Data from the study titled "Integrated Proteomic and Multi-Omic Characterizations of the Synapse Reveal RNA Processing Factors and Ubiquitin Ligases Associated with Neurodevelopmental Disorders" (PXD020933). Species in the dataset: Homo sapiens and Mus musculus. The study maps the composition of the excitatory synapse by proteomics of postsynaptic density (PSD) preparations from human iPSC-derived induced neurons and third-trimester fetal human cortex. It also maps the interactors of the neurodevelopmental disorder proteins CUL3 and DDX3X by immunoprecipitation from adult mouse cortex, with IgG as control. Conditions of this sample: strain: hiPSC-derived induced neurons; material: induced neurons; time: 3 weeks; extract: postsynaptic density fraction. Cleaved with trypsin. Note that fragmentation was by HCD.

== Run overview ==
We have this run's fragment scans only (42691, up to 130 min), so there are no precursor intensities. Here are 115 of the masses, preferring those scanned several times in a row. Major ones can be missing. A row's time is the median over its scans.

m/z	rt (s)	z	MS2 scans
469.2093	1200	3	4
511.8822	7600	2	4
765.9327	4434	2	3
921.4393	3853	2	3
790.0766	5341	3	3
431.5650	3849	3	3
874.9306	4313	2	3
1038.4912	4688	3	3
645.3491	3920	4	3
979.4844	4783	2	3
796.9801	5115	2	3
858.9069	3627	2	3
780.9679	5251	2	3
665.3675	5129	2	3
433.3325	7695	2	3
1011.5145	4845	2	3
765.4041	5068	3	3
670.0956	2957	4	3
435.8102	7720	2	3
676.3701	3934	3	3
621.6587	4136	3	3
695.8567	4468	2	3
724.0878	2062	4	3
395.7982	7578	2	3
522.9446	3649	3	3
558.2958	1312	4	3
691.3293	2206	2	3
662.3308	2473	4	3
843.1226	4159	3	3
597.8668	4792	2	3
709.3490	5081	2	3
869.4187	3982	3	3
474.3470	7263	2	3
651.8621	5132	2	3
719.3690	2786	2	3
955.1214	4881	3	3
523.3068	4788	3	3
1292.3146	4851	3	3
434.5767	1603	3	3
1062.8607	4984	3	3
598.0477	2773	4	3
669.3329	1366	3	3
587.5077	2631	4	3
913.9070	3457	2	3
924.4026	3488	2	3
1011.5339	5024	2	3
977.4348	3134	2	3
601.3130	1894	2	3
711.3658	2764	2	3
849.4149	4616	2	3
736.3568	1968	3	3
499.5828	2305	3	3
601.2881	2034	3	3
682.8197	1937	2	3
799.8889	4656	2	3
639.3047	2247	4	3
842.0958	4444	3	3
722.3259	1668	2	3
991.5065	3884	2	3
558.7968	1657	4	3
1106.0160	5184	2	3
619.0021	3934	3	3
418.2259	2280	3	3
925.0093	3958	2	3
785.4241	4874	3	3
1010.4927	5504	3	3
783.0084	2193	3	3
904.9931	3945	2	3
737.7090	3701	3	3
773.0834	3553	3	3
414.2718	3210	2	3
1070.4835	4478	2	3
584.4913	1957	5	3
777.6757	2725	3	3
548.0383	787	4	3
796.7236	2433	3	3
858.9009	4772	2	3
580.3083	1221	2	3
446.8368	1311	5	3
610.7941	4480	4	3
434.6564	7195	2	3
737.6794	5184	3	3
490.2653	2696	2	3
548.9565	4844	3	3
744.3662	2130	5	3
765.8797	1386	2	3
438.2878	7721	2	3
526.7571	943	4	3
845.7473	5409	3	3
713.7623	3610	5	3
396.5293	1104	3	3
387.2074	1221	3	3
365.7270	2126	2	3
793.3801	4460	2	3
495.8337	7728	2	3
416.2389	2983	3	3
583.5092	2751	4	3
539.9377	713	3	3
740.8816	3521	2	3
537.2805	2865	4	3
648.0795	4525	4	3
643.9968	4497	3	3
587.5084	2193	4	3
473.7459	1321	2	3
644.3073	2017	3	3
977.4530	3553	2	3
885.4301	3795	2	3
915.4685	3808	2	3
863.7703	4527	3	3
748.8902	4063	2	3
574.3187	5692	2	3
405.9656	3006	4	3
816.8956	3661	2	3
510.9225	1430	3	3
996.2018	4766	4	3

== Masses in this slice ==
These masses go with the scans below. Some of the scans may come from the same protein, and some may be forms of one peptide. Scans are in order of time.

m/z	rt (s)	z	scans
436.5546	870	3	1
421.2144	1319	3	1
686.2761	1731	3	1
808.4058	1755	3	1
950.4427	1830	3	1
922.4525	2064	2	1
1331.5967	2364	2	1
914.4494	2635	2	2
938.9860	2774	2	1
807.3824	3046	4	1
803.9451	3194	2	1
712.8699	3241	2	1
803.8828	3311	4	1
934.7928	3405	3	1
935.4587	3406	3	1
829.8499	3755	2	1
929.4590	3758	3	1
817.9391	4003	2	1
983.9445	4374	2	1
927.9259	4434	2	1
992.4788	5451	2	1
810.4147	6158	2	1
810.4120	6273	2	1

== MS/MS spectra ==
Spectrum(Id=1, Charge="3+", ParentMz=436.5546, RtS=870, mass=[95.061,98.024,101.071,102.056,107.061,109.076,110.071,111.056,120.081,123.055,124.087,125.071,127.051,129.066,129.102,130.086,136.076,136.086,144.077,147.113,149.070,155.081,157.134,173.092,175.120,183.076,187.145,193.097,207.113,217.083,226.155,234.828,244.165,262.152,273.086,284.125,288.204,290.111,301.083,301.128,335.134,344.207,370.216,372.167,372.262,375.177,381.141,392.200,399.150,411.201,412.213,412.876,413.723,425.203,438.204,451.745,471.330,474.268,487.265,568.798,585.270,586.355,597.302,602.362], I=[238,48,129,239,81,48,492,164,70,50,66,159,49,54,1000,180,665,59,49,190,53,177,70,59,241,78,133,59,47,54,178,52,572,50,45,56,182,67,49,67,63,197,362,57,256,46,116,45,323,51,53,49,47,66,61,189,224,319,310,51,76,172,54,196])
Assigned peaks: y1 +R (175.120), y2 +L (288.204), y4 +GE (474.268), y5 +K (602.362), y6²⁺ +H (370.216), y7²⁺ +Y (451.745), y8²⁺ +A (487.265), y9²⁺ +Y (568.798), y10²⁺ +G (597.302), b3 +NGY (335.134), a2 (144.077), int(AYH) (372.167), immonium E (102.056), immonium H (110.071), immonium Y (136.076)
Candidates, best first: {"NGYAYHKGELR": 0.99}
Source protein: Contactin-1 (CNTN1, Q12860)

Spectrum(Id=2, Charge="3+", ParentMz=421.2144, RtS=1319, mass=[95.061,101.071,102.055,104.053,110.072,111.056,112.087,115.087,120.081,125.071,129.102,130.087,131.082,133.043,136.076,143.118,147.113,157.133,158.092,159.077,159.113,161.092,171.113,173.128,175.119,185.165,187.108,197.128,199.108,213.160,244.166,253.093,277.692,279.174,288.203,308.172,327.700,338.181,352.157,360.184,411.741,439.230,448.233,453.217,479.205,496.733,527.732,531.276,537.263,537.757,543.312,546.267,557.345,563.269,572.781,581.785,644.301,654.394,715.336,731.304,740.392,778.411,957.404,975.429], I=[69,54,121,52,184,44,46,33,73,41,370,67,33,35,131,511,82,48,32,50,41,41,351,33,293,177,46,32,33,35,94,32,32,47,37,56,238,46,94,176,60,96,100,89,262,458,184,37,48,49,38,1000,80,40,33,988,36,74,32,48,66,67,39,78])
Assigned peaks: y1 +R (175.119), y2 +I (288.203), y3 +C[Carbamidomethyl] (448.233), y5²⁺ +RD (360.184), y7²⁺ +AD (453.217), y8²⁺ +S (496.733), y9²⁺ +V (546.267), y10²⁺ +A (581.785), b2 +VA (171.113), y1-NH3 (158.092), y8-NH3 (975.429), y9-H2O²⁺ (537.263), y9-NH3²⁺ (537.757), y10-H2O²⁺ (572.781), b9-NH3 (957.404), b9-NH3²⁺ (479.205), a2 (143.118), int(SA-CO) (131.082), int(SA) (159.077), int(VS-CO) (159.113), int(VS) (187.108), immonium R-NH3 (112.087), immonium C(cam) (133.043)
Candidates, best first: {"VAVSADRDC[Carbamidomethyl]IR": 0.99}
Source protein: Laminin subunit alpha-1 (Lama1, P19137, Mus musculus)

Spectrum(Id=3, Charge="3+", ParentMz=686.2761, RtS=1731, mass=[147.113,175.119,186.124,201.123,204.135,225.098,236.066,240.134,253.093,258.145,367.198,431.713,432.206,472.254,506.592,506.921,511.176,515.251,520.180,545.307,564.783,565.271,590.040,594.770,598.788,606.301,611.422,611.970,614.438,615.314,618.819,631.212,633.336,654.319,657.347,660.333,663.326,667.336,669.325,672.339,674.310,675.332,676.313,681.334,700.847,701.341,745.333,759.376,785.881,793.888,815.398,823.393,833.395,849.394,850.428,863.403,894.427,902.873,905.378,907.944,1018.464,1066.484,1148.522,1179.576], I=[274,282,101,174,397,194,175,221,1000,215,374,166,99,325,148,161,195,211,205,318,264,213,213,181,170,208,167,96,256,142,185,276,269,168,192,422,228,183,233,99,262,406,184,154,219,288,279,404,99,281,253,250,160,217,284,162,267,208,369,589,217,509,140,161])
Assigned peaks: y1 +K (147.113), y2 +G (204.135), y3 +Y (367.198), y6 +SGY (674.310), y8 +C[Carbamidomethyl]A (905.378), y9 +L (1018.464), y16²⁺ (902.873), b2 +DH (253.093), b9²⁺ (520.180), y2-H2O (186.124), b9-H2O²⁺ (511.176), a2 (225.098)
Candidates, best first: {"DHTSGDHC[Carbamidomethyl]ELC[Carbamidomethyl]ASGYYGK": 0.90}
Source protein: Laminin subunit alpha-1 (Lama1, P19137, Mus musculus)

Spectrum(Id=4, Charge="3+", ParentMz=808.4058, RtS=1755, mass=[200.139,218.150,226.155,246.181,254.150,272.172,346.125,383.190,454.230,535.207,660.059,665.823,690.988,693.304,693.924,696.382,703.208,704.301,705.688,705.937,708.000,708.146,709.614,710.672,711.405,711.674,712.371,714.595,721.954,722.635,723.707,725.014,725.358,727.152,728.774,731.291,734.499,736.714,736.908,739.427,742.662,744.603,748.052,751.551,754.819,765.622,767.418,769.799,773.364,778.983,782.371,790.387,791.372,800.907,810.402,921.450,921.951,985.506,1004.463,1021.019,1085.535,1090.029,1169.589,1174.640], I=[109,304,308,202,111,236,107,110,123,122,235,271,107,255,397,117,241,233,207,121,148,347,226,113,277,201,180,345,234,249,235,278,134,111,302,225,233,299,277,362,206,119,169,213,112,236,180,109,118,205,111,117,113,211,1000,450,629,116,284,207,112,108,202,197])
Assigned peaks: nothing assigned
Candidates, best first: none found

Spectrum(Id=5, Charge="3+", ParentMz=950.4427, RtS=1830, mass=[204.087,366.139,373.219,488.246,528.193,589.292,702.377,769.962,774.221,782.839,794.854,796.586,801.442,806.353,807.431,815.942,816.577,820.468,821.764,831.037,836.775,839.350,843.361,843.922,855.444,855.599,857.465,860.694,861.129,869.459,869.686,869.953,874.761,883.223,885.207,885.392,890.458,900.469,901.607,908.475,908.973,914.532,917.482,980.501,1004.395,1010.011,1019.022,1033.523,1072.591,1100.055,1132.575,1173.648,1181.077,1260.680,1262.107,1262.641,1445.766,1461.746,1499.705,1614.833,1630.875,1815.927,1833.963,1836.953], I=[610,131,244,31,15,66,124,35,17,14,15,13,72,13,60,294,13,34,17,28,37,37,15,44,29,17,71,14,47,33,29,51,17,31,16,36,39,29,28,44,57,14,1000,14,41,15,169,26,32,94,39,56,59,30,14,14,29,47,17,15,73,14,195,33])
Assigned peaks: y3 +PTR (373.219), y4 +D (488.246), y5 +T (589.292), y6 +I (702.377), y7 +V (801.442), y8 +L (914.532), y10 +GT (1072.591), y11 +T (1173.648), y12 +S (1260.680), y14 +AN (1445.766), ox HexNAc (204.087), ox HexHexNAc (366.139), ox Hex2HexNAc (528.193), Y0²⁺ (815.942), Y1²⁺ (917.482), Y2²⁺ (1019.022), Y3²⁺ (1100.055), Y4²⁺ (1181.077), Y5²⁺ (1262.107), Y0 (1630.875), Y1 (1833.963)
Candidates, best first: {"GKAN[Glycan:HexNAc2Hex5]STGTLVITDPTR via the M+2 peak": 0.90}
Source protein: Contactin-1 (CNTN1, Q12860)

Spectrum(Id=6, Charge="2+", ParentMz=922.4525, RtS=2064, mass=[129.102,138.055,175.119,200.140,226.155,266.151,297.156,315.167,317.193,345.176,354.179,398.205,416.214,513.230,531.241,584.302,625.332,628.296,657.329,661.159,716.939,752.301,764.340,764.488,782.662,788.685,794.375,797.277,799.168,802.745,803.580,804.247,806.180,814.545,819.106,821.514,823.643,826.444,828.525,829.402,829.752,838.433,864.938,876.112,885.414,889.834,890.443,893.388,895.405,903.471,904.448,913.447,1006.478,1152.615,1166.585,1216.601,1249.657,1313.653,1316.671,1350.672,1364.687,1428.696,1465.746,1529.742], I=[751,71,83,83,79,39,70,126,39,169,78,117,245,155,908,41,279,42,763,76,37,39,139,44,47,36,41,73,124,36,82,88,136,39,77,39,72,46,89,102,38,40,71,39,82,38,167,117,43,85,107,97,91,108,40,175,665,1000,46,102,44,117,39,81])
Assigned peaks: y1 +R (175.119), y3 +AA (317.193), y7 (764.340), y8 +E (893.388), y9 +I (1006.478), y11 +PI (1216.601), y12 +P (1313.653), y12²⁺ (657.329), y13 +D (1428.696), y14 +T (1529.742), y15²⁺ +K (829.402), y16²⁺ +A (864.938), b3 +DAK (315.167), b4 +T (416.214), b5 +D (531.241), b6 +P (628.296), b8 +PI (838.433), y12-CH4SO (1249.657), y12-CH4SO²⁺ (625.332), y13-CH4SO (1364.687), b3-H2O (297.156), b4-H2O (398.205), b5-H2O (513.230), prec-H2O²⁺ (913.447), int(AK) (200.140), int(KTD) (345.176)
Candidates, best first: {"DAKTDPPIIEGNM[Oxidation]EAAR": 0.99}
Source protein: Contactin-1 (CNTN1, Q12860)

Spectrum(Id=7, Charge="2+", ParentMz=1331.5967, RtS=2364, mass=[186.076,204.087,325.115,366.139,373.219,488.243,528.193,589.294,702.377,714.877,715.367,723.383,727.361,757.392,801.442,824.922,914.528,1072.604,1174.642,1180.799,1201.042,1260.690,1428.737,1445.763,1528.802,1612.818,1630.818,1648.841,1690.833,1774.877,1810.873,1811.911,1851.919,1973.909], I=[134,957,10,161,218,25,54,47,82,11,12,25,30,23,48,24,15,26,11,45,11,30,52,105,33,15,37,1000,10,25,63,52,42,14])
Assigned peaks: y3 +PTR (373.219), y4 +D (488.243), y5 +T (589.294), y6 +I (702.377), y7 +V (801.442), y8 +L (914.528), y10 +GT (1072.604), y12 +ST (1260.690), b8-NH3 (727.361), ox HexNAc-H2O (186.076), ox HexNAc (204.087), ox HexHexNAc (366.139), ox Hex2HexNAc (528.193), Y0²⁺ (723.383), Y1²⁺ (824.922), Y0 (1445.763), Y1 (1648.841), Y2 (1851.919)
Candidates, best first: {"AN[Glycan:HexNAc2Hex5]STGTLVITDPTR": 0.90}
Source protein: Contactin-1 (CNTN1, Q12860)

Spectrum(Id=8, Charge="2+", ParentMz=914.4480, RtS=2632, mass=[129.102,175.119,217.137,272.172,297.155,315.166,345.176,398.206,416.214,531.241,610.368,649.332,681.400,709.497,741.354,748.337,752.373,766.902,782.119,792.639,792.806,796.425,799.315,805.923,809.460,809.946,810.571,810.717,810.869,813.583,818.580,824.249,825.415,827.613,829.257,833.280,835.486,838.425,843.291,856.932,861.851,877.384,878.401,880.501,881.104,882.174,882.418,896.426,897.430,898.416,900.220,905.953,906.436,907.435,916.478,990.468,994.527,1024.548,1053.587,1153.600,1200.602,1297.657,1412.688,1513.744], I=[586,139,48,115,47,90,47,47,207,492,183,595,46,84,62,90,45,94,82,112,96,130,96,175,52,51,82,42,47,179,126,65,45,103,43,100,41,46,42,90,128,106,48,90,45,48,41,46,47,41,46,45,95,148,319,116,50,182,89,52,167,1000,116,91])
Relative to scan 6, the neutral mass is about 16.01 Da lighter. Recurring here: that scan's b3, b4, b5, b8 and y1. Moved by the same mass: that scan's y7 to 748.337, y8 to 877.384, y9 to 990.468, y11 to 1200.602, y12 to 1297.657.
Assigned peaks: y1 +R (175.119), y7 (748.337), y8 +E (877.384), y9 +I (990.468), y11 +PI (1200.602), y12 +P (1297.657), y12²⁺ (649.332), y13 +D (1412.688), y14 +T (1513.744), y16²⁺ +AK (856.932), b3 +DAK (315.166), b4 +T (416.214), b5 +D (531.241), b8 +PPI (838.425), b3-H2O (297.155), b4-H2O (398.206), int(KTD) (345.176)
Candidates, best first: {"DAKTDPPIIEGNMEAAR": 0.99}
Source protein: Contactin-1 (CNTN1, Q12860)

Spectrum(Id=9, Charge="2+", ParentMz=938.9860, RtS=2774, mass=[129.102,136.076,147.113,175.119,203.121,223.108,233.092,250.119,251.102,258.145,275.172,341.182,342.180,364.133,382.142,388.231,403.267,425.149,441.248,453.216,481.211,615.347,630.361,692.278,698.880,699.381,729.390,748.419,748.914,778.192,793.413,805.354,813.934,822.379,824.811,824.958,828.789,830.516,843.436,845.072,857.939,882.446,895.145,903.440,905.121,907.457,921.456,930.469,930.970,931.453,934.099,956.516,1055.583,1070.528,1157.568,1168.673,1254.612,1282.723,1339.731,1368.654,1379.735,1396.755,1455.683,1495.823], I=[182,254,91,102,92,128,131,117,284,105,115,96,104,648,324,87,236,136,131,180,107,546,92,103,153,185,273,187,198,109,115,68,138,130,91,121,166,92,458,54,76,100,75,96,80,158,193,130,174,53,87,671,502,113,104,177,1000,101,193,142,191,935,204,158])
Assigned peaks: y1 +K (147.113), y2 +Q (275.172), y3 +K (403.267), y5 +PD (615.347), y6 +N (729.390), y7 +N (843.436), y8 +I (956.516), y9 +V (1055.583), y10 +L (1168.673), y11 +N (1282.723), y12 +G (1339.731), y13 +G (1396.755), y13²⁺ (698.880), y14 +V (1495.823), y14²⁺ (748.419), y15²⁺ +M (813.934), b2 +YS (251.102), b3 +M (382.142), b4 +V (481.211), b8 (822.379), b9 +V (921.456), y1-H2O (129.102), y2-NH3 (258.145), y13-NH3 (1379.735), b2-H2O (233.092), b3-H2O (364.133), b7-NH3 (692.278), b8-NH3 (805.354), b9-H2O (903.440), a2 (223.108), a4 (453.216), prec-NH3²⁺ (930.469), int(PDK) (341.182), int(INN) (342.180), int(VINN) (441.248), immonium Y (136.076), y13²⁺ 13C (699.381), y14²⁺ 13C (748.914), prec-NH3²⁺ 13C (930.970)
Candidates, best first: {"YSMVGGNLVINNPDKQK": 0.99}
Source protein: Contactin-1 (CNTN1, Q12860)

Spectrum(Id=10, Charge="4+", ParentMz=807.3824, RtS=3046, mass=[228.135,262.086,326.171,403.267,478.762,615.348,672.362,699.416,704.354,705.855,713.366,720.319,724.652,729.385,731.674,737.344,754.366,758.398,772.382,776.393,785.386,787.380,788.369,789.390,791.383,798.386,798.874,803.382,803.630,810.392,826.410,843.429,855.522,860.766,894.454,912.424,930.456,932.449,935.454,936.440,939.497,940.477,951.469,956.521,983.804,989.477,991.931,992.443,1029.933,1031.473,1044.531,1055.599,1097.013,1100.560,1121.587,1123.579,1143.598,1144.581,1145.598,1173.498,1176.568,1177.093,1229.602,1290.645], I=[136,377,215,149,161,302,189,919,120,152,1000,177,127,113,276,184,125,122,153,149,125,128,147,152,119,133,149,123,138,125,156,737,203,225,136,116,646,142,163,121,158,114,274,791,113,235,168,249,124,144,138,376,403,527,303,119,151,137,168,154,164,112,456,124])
Compared with scan 9, this peptide measures about 1349.54 Da heavier. The peaks in common include that scan's y3, y5, y6, y7, y8 and y9.
Assigned peaks: y3 +KQK (403.267), y5 +PD (615.348), y6 +N (729.385), y7 +N (843.429), y8 +I (956.521), y8²⁺ (478.762), y9 +V (1055.599), y21²⁺ (1176.568), y23²⁺ +DL (1290.645), y23³⁺ (860.766), b2 +M[Oxidation]N (262.086), b19²⁺ (1029.933), y7-NH3 (826.410), y8-NH3 (939.497), y21-CH4SO²⁺ (1144.581), prec-CH4SO⁴⁺ (791.383)
Candidates, best first: {"M[Oxidation]NNGDVDLTSDRYSM[Oxidation]VGGNLVINNPDKQK": 0.90}
Source protein: Contactin-1 (CNTN1, Q12860)

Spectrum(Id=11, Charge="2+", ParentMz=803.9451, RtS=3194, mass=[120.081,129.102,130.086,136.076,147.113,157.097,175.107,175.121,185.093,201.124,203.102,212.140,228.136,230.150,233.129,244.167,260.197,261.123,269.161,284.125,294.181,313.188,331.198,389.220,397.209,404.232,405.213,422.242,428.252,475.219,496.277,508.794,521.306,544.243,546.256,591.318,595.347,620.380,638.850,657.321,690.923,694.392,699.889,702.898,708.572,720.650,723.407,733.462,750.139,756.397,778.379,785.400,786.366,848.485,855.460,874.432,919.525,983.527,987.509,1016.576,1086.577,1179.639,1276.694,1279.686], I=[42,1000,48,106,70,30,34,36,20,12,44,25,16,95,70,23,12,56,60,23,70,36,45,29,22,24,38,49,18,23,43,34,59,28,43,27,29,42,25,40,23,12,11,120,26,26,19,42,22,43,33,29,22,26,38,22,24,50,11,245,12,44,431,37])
Assigned peaks: y1 +K (147.113), y2 +F (294.181), y3 +Q (422.242), y4 +V (521.306), y5 +V (620.380), y6 +I (733.462), y7 +D (848.485), y8 +A (919.525), y9 +P (1016.576), y9²⁺ (508.794), y10 +Y (1179.639), y11 +P (1276.694), y11²⁺ (638.850), y12²⁺ +K (702.898), b2 +TT (203.102), b3 +K (331.198), b4 +P (428.252), b5 +Y (591.318), b8 +PAD (874.432), b9 +I (987.509), b10 +V (1086.577), y1-H2O (129.102), y1-NH3 (130.086), y3-H2O (404.232), y3-NH3 (405.213), y12-NH3²⁺ (694.392), b2-H2O (185.093), b3-H2O (313.188), a2 (175.107), int(TK-H2O) (212.140), int(VQ) (228.136), int(TK) (230.150), int(PY-CO) (233.129), int(PY) (261.123), int(PAD) (284.125), int(KPY) (389.220), int(PADI) (397.209), int(PADIV) (496.277), int(PYPAD) (544.243), int(PADIVV) (595.347), int(PYPADI) (657.321), immonium F (120.081), immonium Y (136.076)
Candidates, best first: {"TTKPYPADIVVQFK": 0.99}
Source protein: Contactin-1 (CNTN1, Q12860)

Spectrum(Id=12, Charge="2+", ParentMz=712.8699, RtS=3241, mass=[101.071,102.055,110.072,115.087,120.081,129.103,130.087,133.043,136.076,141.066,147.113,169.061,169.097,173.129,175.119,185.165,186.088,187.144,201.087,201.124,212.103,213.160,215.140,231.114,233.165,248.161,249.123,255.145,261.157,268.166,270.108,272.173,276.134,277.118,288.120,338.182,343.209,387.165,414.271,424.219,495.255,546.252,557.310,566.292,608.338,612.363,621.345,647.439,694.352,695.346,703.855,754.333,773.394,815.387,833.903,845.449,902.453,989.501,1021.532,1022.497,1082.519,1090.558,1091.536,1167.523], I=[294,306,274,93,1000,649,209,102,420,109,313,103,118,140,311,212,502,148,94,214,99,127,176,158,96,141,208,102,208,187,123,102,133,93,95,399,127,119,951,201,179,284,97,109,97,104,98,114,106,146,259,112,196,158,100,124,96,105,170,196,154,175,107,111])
Assigned peaks: y1 +K (147.113), y3 +GG (261.157), y4 +Y (424.219), y5 +A (495.255), y6 +L (608.338), y10 (1021.532), b2 +QF (276.134), y1-H2O (129.103), y1-NH3 (130.087), y11-H2O²⁺ (566.292), b3-NH3 (387.165), a1 (101.071), prec-H2O²⁺ (703.855), immonium F (120.081), immonium Y (136.076)
Candidates, best first: {"QFQGDQLLAYGGK": 0.90}
Source protein: Laminin subunit alpha-1 (Lama1, P19137, Mus musculus)

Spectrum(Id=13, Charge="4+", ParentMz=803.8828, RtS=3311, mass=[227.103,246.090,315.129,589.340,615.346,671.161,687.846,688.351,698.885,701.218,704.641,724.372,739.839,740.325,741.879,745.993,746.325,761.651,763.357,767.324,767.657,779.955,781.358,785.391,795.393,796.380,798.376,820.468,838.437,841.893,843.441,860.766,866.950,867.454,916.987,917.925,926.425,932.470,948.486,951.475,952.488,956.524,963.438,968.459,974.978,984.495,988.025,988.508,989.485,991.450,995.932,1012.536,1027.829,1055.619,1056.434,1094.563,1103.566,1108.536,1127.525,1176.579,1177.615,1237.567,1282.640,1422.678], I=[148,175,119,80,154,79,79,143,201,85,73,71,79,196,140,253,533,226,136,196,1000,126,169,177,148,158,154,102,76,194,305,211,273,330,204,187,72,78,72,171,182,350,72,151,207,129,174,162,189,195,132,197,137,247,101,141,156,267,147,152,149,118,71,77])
Assigned peaks: y5 (615.346), y7 +NN (843.441), y8 +I (956.524), y13²⁺ (698.885), y21²⁺ (1176.579), y23³⁺ +DL (860.766), y27³⁺ (989.485), b2 +MN (246.090)
Candidates, best first: {"MNN[Deamidated]GDVDLTSDRYSM[Oxidation]VGGNLVINNPDKQK via the M+1 peak": 0.80}
Source protein: Contactin-1 (CNTN1, Q12860), if the peptide is right

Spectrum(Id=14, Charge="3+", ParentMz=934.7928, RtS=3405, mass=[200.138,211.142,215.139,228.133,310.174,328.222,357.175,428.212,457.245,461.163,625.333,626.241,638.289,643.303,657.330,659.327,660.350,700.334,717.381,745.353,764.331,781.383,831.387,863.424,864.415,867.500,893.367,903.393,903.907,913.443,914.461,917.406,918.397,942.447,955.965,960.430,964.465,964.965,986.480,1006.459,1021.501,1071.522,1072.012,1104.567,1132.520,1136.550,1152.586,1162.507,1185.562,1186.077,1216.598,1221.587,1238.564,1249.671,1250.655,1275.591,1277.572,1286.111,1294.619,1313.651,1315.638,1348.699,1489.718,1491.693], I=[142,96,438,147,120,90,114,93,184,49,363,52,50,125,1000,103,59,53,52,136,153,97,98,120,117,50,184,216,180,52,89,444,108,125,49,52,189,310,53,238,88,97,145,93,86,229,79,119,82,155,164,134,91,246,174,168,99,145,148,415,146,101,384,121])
Compared with scan 6, this peptide measures about 958.47 Da heavier. Shared peaks include that scan's y7, y9, y11, y12 and y12²⁺. Shifted by that mass: that scan's b5 to 1489.718 (b13 here).
Assigned peaks: y7 (764.331), y8 +E (893.367), y9 +I (1006.459), y11 +PI (1216.598), y12 +P (1313.651), y12²⁺ (657.330), y18²⁺ (986.480), y23²⁺ (1294.619), b2 +TI (215.139), b3 +L (328.222), b7 (831.387), b13 (1489.718), b13²⁺ (745.353), y7-CH4SO (700.334), y12-CH4SO²⁺ (625.333), y17-H2O²⁺ (913.443), y21-H2O²⁺ (1185.562), y23-NH3²⁺ (1286.111), b8-NH3 (942.447)
Candidates, best first: {"TILSDDWKDAKTDPPIIEGNM[Oxidation]EAAR": 0.90}
Source protein: Contactin-1 (CNTN1, Q12860)

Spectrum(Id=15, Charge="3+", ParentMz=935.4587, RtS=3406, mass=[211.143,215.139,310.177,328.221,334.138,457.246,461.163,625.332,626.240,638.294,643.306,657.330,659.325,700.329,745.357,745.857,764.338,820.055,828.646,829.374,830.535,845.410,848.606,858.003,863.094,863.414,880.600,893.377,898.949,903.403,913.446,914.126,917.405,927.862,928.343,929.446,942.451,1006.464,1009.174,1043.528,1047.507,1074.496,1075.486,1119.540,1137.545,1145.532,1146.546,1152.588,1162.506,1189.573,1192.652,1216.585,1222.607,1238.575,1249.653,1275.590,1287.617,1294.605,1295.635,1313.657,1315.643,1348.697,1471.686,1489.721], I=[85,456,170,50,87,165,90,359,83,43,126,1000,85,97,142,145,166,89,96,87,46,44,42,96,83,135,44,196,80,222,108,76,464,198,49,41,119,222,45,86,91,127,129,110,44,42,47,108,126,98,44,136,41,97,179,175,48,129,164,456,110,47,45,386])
Assigned peaks: y7 (764.338), y8 +E (893.377), y9 +I (1006.464), y10 +I (1119.540), y11 +P (1216.585), y12 +P (1313.657), y12²⁺ (657.330), y23²⁺ (1294.605), y23³⁺ (863.414), b2 +TI (215.139), b3 +L (328.221), b9 (1074.496), b10 +A (1145.532), b13 +KTD (1489.721), b13²⁺ (745.357), b16²⁺ +PPI (898.949), y7-CH4SO (700.329), y8-CH4SO (829.374), y11-CH4SO (1152.588), y12-CH4SO (1249.653), y12-H2O (1295.635), y17-H2O²⁺ (913.446), b8-NH3 (942.451), b13-H2O (1471.686), int(PI) (211.143), b13²⁺ 13C (745.857)
Candidates, best first: {"TILSDDWKDAKTDPPIIEGNM[Oxidation]EAAR via the M+2 peak": 0.90}
Source protein: Contactin-1 (CNTN1, Q12860)

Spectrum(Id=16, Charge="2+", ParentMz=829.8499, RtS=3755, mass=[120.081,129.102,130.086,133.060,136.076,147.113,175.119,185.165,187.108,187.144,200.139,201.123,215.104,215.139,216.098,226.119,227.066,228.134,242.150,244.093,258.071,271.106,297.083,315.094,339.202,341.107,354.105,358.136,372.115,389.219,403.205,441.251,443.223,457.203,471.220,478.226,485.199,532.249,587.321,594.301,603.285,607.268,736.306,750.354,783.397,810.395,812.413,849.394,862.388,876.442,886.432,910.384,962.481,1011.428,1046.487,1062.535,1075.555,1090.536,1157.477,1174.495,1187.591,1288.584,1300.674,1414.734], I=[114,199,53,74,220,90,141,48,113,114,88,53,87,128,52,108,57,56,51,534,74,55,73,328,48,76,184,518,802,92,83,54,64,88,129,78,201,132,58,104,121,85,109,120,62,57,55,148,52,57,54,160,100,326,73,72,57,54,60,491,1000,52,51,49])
Assigned peaks: y1 +R (175.119), y3 +NN (403.205), y4 +E (532.249), y5 +A (603.285), y6 +F (750.354), y7 +C[Carbamidomethyl] (910.384), y8 +T (1011.428), y9 +Y (1174.495), b2 +[Formyl]-ND (258.071), b3 +G (315.094), b4 +G (372.115), b5 +I (485.199), y9-NH3 (1157.477), b3-H2O (297.083), b4-H2O (354.105), a5 (457.203), int(GGI) (228.134), int(ENN) (358.136), immonium F (120.081), immonium Y (136.076)
Candidates, best first: {"[Formyl]-NDGGIYTC[Carbamidomethyl]FAENNR": 0.85}
Source protein: Contactin-1 (CNTN1, Q12860)

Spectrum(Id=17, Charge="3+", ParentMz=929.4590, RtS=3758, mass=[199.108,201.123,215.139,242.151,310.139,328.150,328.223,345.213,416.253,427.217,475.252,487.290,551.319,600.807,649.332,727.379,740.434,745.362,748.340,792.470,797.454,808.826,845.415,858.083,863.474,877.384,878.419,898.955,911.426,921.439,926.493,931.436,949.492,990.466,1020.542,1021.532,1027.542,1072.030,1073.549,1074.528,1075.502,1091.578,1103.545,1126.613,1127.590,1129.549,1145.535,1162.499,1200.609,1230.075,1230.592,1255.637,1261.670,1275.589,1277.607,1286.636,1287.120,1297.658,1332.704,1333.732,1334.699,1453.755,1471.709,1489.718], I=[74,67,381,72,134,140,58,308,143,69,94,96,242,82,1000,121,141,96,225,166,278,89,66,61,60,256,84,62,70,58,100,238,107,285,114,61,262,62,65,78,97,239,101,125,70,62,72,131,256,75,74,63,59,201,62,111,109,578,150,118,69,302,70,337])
Against scan 14, this peptide measures about 16.00 Da lighter. Recurring here: that scan's b2, b3, b13 and b13²⁺. Shifted by that mass: scan 14's y7 to 748.340, y8 to 877.384, y9 to 990.466, y11 to 1200.609, y12 to 1297.658.
Assigned peaks: y7 (748.340), y8 +E (877.384), y9 +I (990.466), y10 +I (1103.545), y11 +P (1200.609), y11²⁺ (600.807), y12 +P (1297.658), y12²⁺ (649.332), y22²⁺ (1230.075), y23³⁺ +L (858.083), b2 +TI (215.139), b3 +L (328.223), b13 (1489.718), b13²⁺ (745.362), b16²⁺ +PPI (898.955), y23-H2O²⁺ (1277.607), b11-H2O (1255.637), b13-H2O (1471.709), int(LS) (201.123), int(DPP) (310.139)
Candidates, best first: {"TILSDDWKDAKTDPPIIEGNMEAAR": 0.90}
Source protein: Contactin-1 (CNTN1, Q12860)
Further peaks fit a co-eluting peptide: AAVPPGTVVPTEAAAPTEVTEGPGVAAPTK, charge 3, m/z 929.16; its peaks: b3 (242.151), y3 (345.213), y4 (416.253), y5 (487.290), y8 (740.434), y9 (797.454), y10 (926.493), y11 (1027.542), y12 (1126.613), b14 (1261.670), y15 (1453.755)

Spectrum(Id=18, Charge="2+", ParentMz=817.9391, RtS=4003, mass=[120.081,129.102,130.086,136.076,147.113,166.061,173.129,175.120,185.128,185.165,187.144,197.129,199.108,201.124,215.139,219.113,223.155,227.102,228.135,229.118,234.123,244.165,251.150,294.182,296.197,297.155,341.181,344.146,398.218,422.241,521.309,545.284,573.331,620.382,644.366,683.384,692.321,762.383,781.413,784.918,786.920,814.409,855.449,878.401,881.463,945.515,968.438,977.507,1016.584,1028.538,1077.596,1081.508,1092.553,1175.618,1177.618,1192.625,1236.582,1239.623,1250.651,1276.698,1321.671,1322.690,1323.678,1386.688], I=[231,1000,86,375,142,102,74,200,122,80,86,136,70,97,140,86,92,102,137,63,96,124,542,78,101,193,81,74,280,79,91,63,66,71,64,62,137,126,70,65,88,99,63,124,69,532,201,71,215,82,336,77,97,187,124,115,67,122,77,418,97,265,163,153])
Compared with scan 11, the neutral mass is about 27.99 Da heavier. Recurring here: scan 11's y1, y2, y3, y4, y5, y9 and y11.
Assigned peaks: y1 +K (147.113), y2 +F (294.182), y3 +Q (422.241), y4 +V (521.309), y5 +V (620.382), y9 (1016.584), y11 +PY (1276.698), y1-H2O (129.102), y1-NH3 (130.086), b3-H2O (341.181), immonium F (120.081), immonium Y (136.076)
Candidates, best first: {"[Formyl]-TTKPYPADIVVQFK": 0.50, "TTK[Formyl]PYPADIVVQFK": 0.30, "TT[Formyl]KPYPADIVVQFK": 0.05, "T[Formyl]TKPYPADIVVQFK": 0.05}
Source protein: Contactin-1 (CNTN1, Q12860)

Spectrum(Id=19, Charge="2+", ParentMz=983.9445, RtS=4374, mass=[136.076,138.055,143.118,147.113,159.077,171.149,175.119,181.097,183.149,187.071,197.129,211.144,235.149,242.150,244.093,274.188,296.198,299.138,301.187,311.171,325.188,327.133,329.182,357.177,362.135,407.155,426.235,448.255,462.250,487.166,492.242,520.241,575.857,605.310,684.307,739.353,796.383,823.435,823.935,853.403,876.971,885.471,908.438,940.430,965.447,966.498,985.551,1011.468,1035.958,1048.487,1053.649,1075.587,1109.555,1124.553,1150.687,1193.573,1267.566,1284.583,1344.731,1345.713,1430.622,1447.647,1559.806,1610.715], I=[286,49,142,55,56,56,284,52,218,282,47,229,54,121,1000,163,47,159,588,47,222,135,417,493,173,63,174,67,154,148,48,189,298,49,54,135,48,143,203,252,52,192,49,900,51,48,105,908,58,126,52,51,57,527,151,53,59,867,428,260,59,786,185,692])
Assigned peaks: y1 +R (175.119), y2 +V (274.188), y4 +GM (462.250), y6 +NY (739.353), y7 +N (853.403), y8 +S (940.430), y9 +A (1011.468), y10 +L (1124.553), y11 +C[Carbamidomethyl] (1284.583), y12 +Y (1447.647), y13 +Y (1610.715), b2 +DA (187.071), b3 +G (244.093), b4 +I (357.177), b5 +Y (520.241), y11-NH3 (1267.566), y12-NH3 (1430.622), a2 (159.077), a4 (329.182), a5 (492.242), int(AGI) (242.150), int(YY-CO) (299.138), int(YY) (327.133), int(YYC[Carbamidomethyl]) (487.166), immonium Y (136.076)
Candidates, best first: {"DAGIYYC[Carbamidomethyl]LASNNYGMVR": 0.99}
Source protein: Contactin-1 (CNTN1, Q12860)

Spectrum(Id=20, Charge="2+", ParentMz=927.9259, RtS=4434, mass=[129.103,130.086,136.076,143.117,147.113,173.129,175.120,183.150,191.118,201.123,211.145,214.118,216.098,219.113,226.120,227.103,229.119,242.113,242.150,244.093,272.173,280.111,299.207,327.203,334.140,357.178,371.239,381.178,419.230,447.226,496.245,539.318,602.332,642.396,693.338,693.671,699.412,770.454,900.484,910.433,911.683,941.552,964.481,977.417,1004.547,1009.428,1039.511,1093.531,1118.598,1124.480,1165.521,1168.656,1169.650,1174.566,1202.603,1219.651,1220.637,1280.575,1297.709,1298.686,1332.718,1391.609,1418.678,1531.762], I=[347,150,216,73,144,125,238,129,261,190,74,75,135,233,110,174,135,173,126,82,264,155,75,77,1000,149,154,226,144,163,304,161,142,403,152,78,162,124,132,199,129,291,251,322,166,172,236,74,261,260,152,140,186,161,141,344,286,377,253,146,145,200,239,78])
Assigned peaks: y5 (496.245), y9 (977.417), y10 +F (1124.480), y12 +GV (1280.575), b2 +AF (219.113), b3 +D (334.140), b4 +L (447.226), y2-H2O (227.103), y4-H2O (381.178), y13-NH3 (1391.609), a2 (191.118), a4 (419.230), int(DLQ) (357.178)
Candidates, best first: {"AFDLQGVFPHSC[Carbamidomethyl]PGPEP": 0.90}
Source protein: Laminin subunit alpha-1 (Lama1, P19137, Mus musculus)

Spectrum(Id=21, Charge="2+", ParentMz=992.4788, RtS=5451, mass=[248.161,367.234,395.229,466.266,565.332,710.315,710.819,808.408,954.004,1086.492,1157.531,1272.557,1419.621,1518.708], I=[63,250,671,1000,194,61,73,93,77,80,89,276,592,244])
Assigned peaks: y2 +TK (248.161), y7 (808.408), y9 +YD (1086.492), y10 +A (1157.531), y11 +D (1272.557), y12 +F (1419.621), y12²⁺ (710.315), y13 +V (1518.708), b4 (395.229), b5 +A (466.266), b6 +V (565.332), a4 (367.234), y12²⁺ 13C (710.819)
Candidates, best first: {"[Gln->pyro-Glu]-QGLLAVFDAYDTSDKETK": 0.90}
Source protein: Laminin subunit alpha-1 (Lama1, P19137, Mus musculus)

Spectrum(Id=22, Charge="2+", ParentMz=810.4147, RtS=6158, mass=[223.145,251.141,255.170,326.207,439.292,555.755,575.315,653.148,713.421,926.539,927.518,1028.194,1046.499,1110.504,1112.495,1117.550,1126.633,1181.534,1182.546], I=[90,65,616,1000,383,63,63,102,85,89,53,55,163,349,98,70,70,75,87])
Assigned peaks: y9 (1110.504), y9²⁺ (555.755), y10 +A (1181.534), b2 +[Formyl]-IL (255.170), b3 +A (326.207), b4 +L (439.292), y9-CH4SO (1046.499), y10 13C (1182.546)
Candidates, best first: {"[Formyl]-ILALAPTFEM[Oxidation]NPMK": 0.25, "[Formyl]-ILALAPTFEMNPM[Oxidation]K": 0.15}
Source protein: Contactin-1 (CNTN1, Q12860), if the peptide is right

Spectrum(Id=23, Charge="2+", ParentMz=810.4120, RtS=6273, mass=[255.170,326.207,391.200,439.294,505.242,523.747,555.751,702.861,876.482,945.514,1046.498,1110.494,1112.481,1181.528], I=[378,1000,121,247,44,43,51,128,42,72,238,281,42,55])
Assigned peaks: y3 +PM[Oxidation]K (391.200), y4 +N (505.242), y9 (1110.494), y9²⁺ (555.751), y10 +A (1181.528), b2 +[Formyl]-IL (255.170), b3 +A (326.207), b4 +L (439.294), y9-CH4SO (1046.498)
Candidates, best first: {"[Formyl]-ILALAPTFEMNPM[Oxidation]K": 0.40}
Source protein: Contactin-1 (CNTN1, Q12860), if the peptide is right

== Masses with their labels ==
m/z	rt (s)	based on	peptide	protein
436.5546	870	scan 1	NGYAYHKGELR	CNTN1
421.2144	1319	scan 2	VAVSADRDC[Carbamidomethyl]IR	Lama1
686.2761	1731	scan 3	DHTSGDHC[Carbamidomethyl]ELC[Carbamidomethyl]ASGYYGK	Lama1
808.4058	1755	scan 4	unlabelled	-
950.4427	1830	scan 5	GKAN[Glycan:HexNAc2Hex5]STGTLVITDPTR via the M+2 peak	CNTN1
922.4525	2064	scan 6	DAKTDPPIIEGNM[Oxidation]EAAR	CNTN1
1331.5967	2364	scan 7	AN[Glycan:HexNAc2Hex5]STGTLVITDPTR	CNTN1
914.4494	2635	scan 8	DAKTDPPIIEGNMEAAR	CNTN1
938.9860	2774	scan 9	YSMVGGNLVINNPDKQK	CNTN1
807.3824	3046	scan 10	M[Oxidation]NNGDVDLTSDRYSM[Oxidation]VGGNLVINNPDKQK	CNTN1
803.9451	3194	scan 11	TTKPYPADIVVQFK	CNTN1
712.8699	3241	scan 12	QFQGDQLLAYGGK	Lama1
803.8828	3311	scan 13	MNN[Deamidated]GDVDLTSDRYSM[Oxidation]VGGNLVINNPDKQK via the M+1 peak (uncertain)	CNTN1, if the peptide is right
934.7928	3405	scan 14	TILSDDWKDAKTDPPIIEGNM[Oxidation]EAAR	CNTN1
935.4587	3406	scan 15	TILSDDWKDAKTDPPIIEGNM[Oxidation]EAAR via the M+2 peak	CNTN1
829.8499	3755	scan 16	[Formyl]-NDGGIYTC[Carbamidomethyl]FAENNR	CNTN1
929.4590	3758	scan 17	TILSDDWKDAKTDPPIIEGNMEAAR	CNTN1
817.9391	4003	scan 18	[Formyl]-TTKPYPADIVVQFK (site uncertain)	CNTN1
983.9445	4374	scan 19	DAGIYYC[Carbamidomethyl]LASNNYGMVR	CNTN1
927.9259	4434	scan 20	AFDLQGVFPHSC[Carbamidomethyl]PGPEP	Lama1
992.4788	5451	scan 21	[Gln->pyro-Glu]-QGLLAVFDAYDTSDKETK	Lama1
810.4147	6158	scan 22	[Formyl]-ILALAPTFEM[Oxidation]NPMK (only a guess)	CNTN1, if the peptide is right
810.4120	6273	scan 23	[Formyl]-ILALAPTFEMNPM[Oxidation]K (only a guess)	CNTN1, if the peptide is right

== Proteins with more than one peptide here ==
- Scans 1, 5, 6, 7, 8, 9, 10, 11, 14, 15, 16, 17, 18 and 19: 10 peptides of Contactin-1 (CNTN1, Q12860). These scans cover residues 79-124, 236-249, 367-377, 477-506 and 643-667 of its 1018 residues. Scans 13, 22 and 23 may belong here too.
- Scans 2, 3, 12, 20 and 21: 5 peptides of Laminin subunit alpha-1 (Lama1, P19137, Mus musculus). These scans cover residues 1231-1243, 1431-1448, 2125-2135, 2405-2422 and 3067-3083 of its 3083 residues.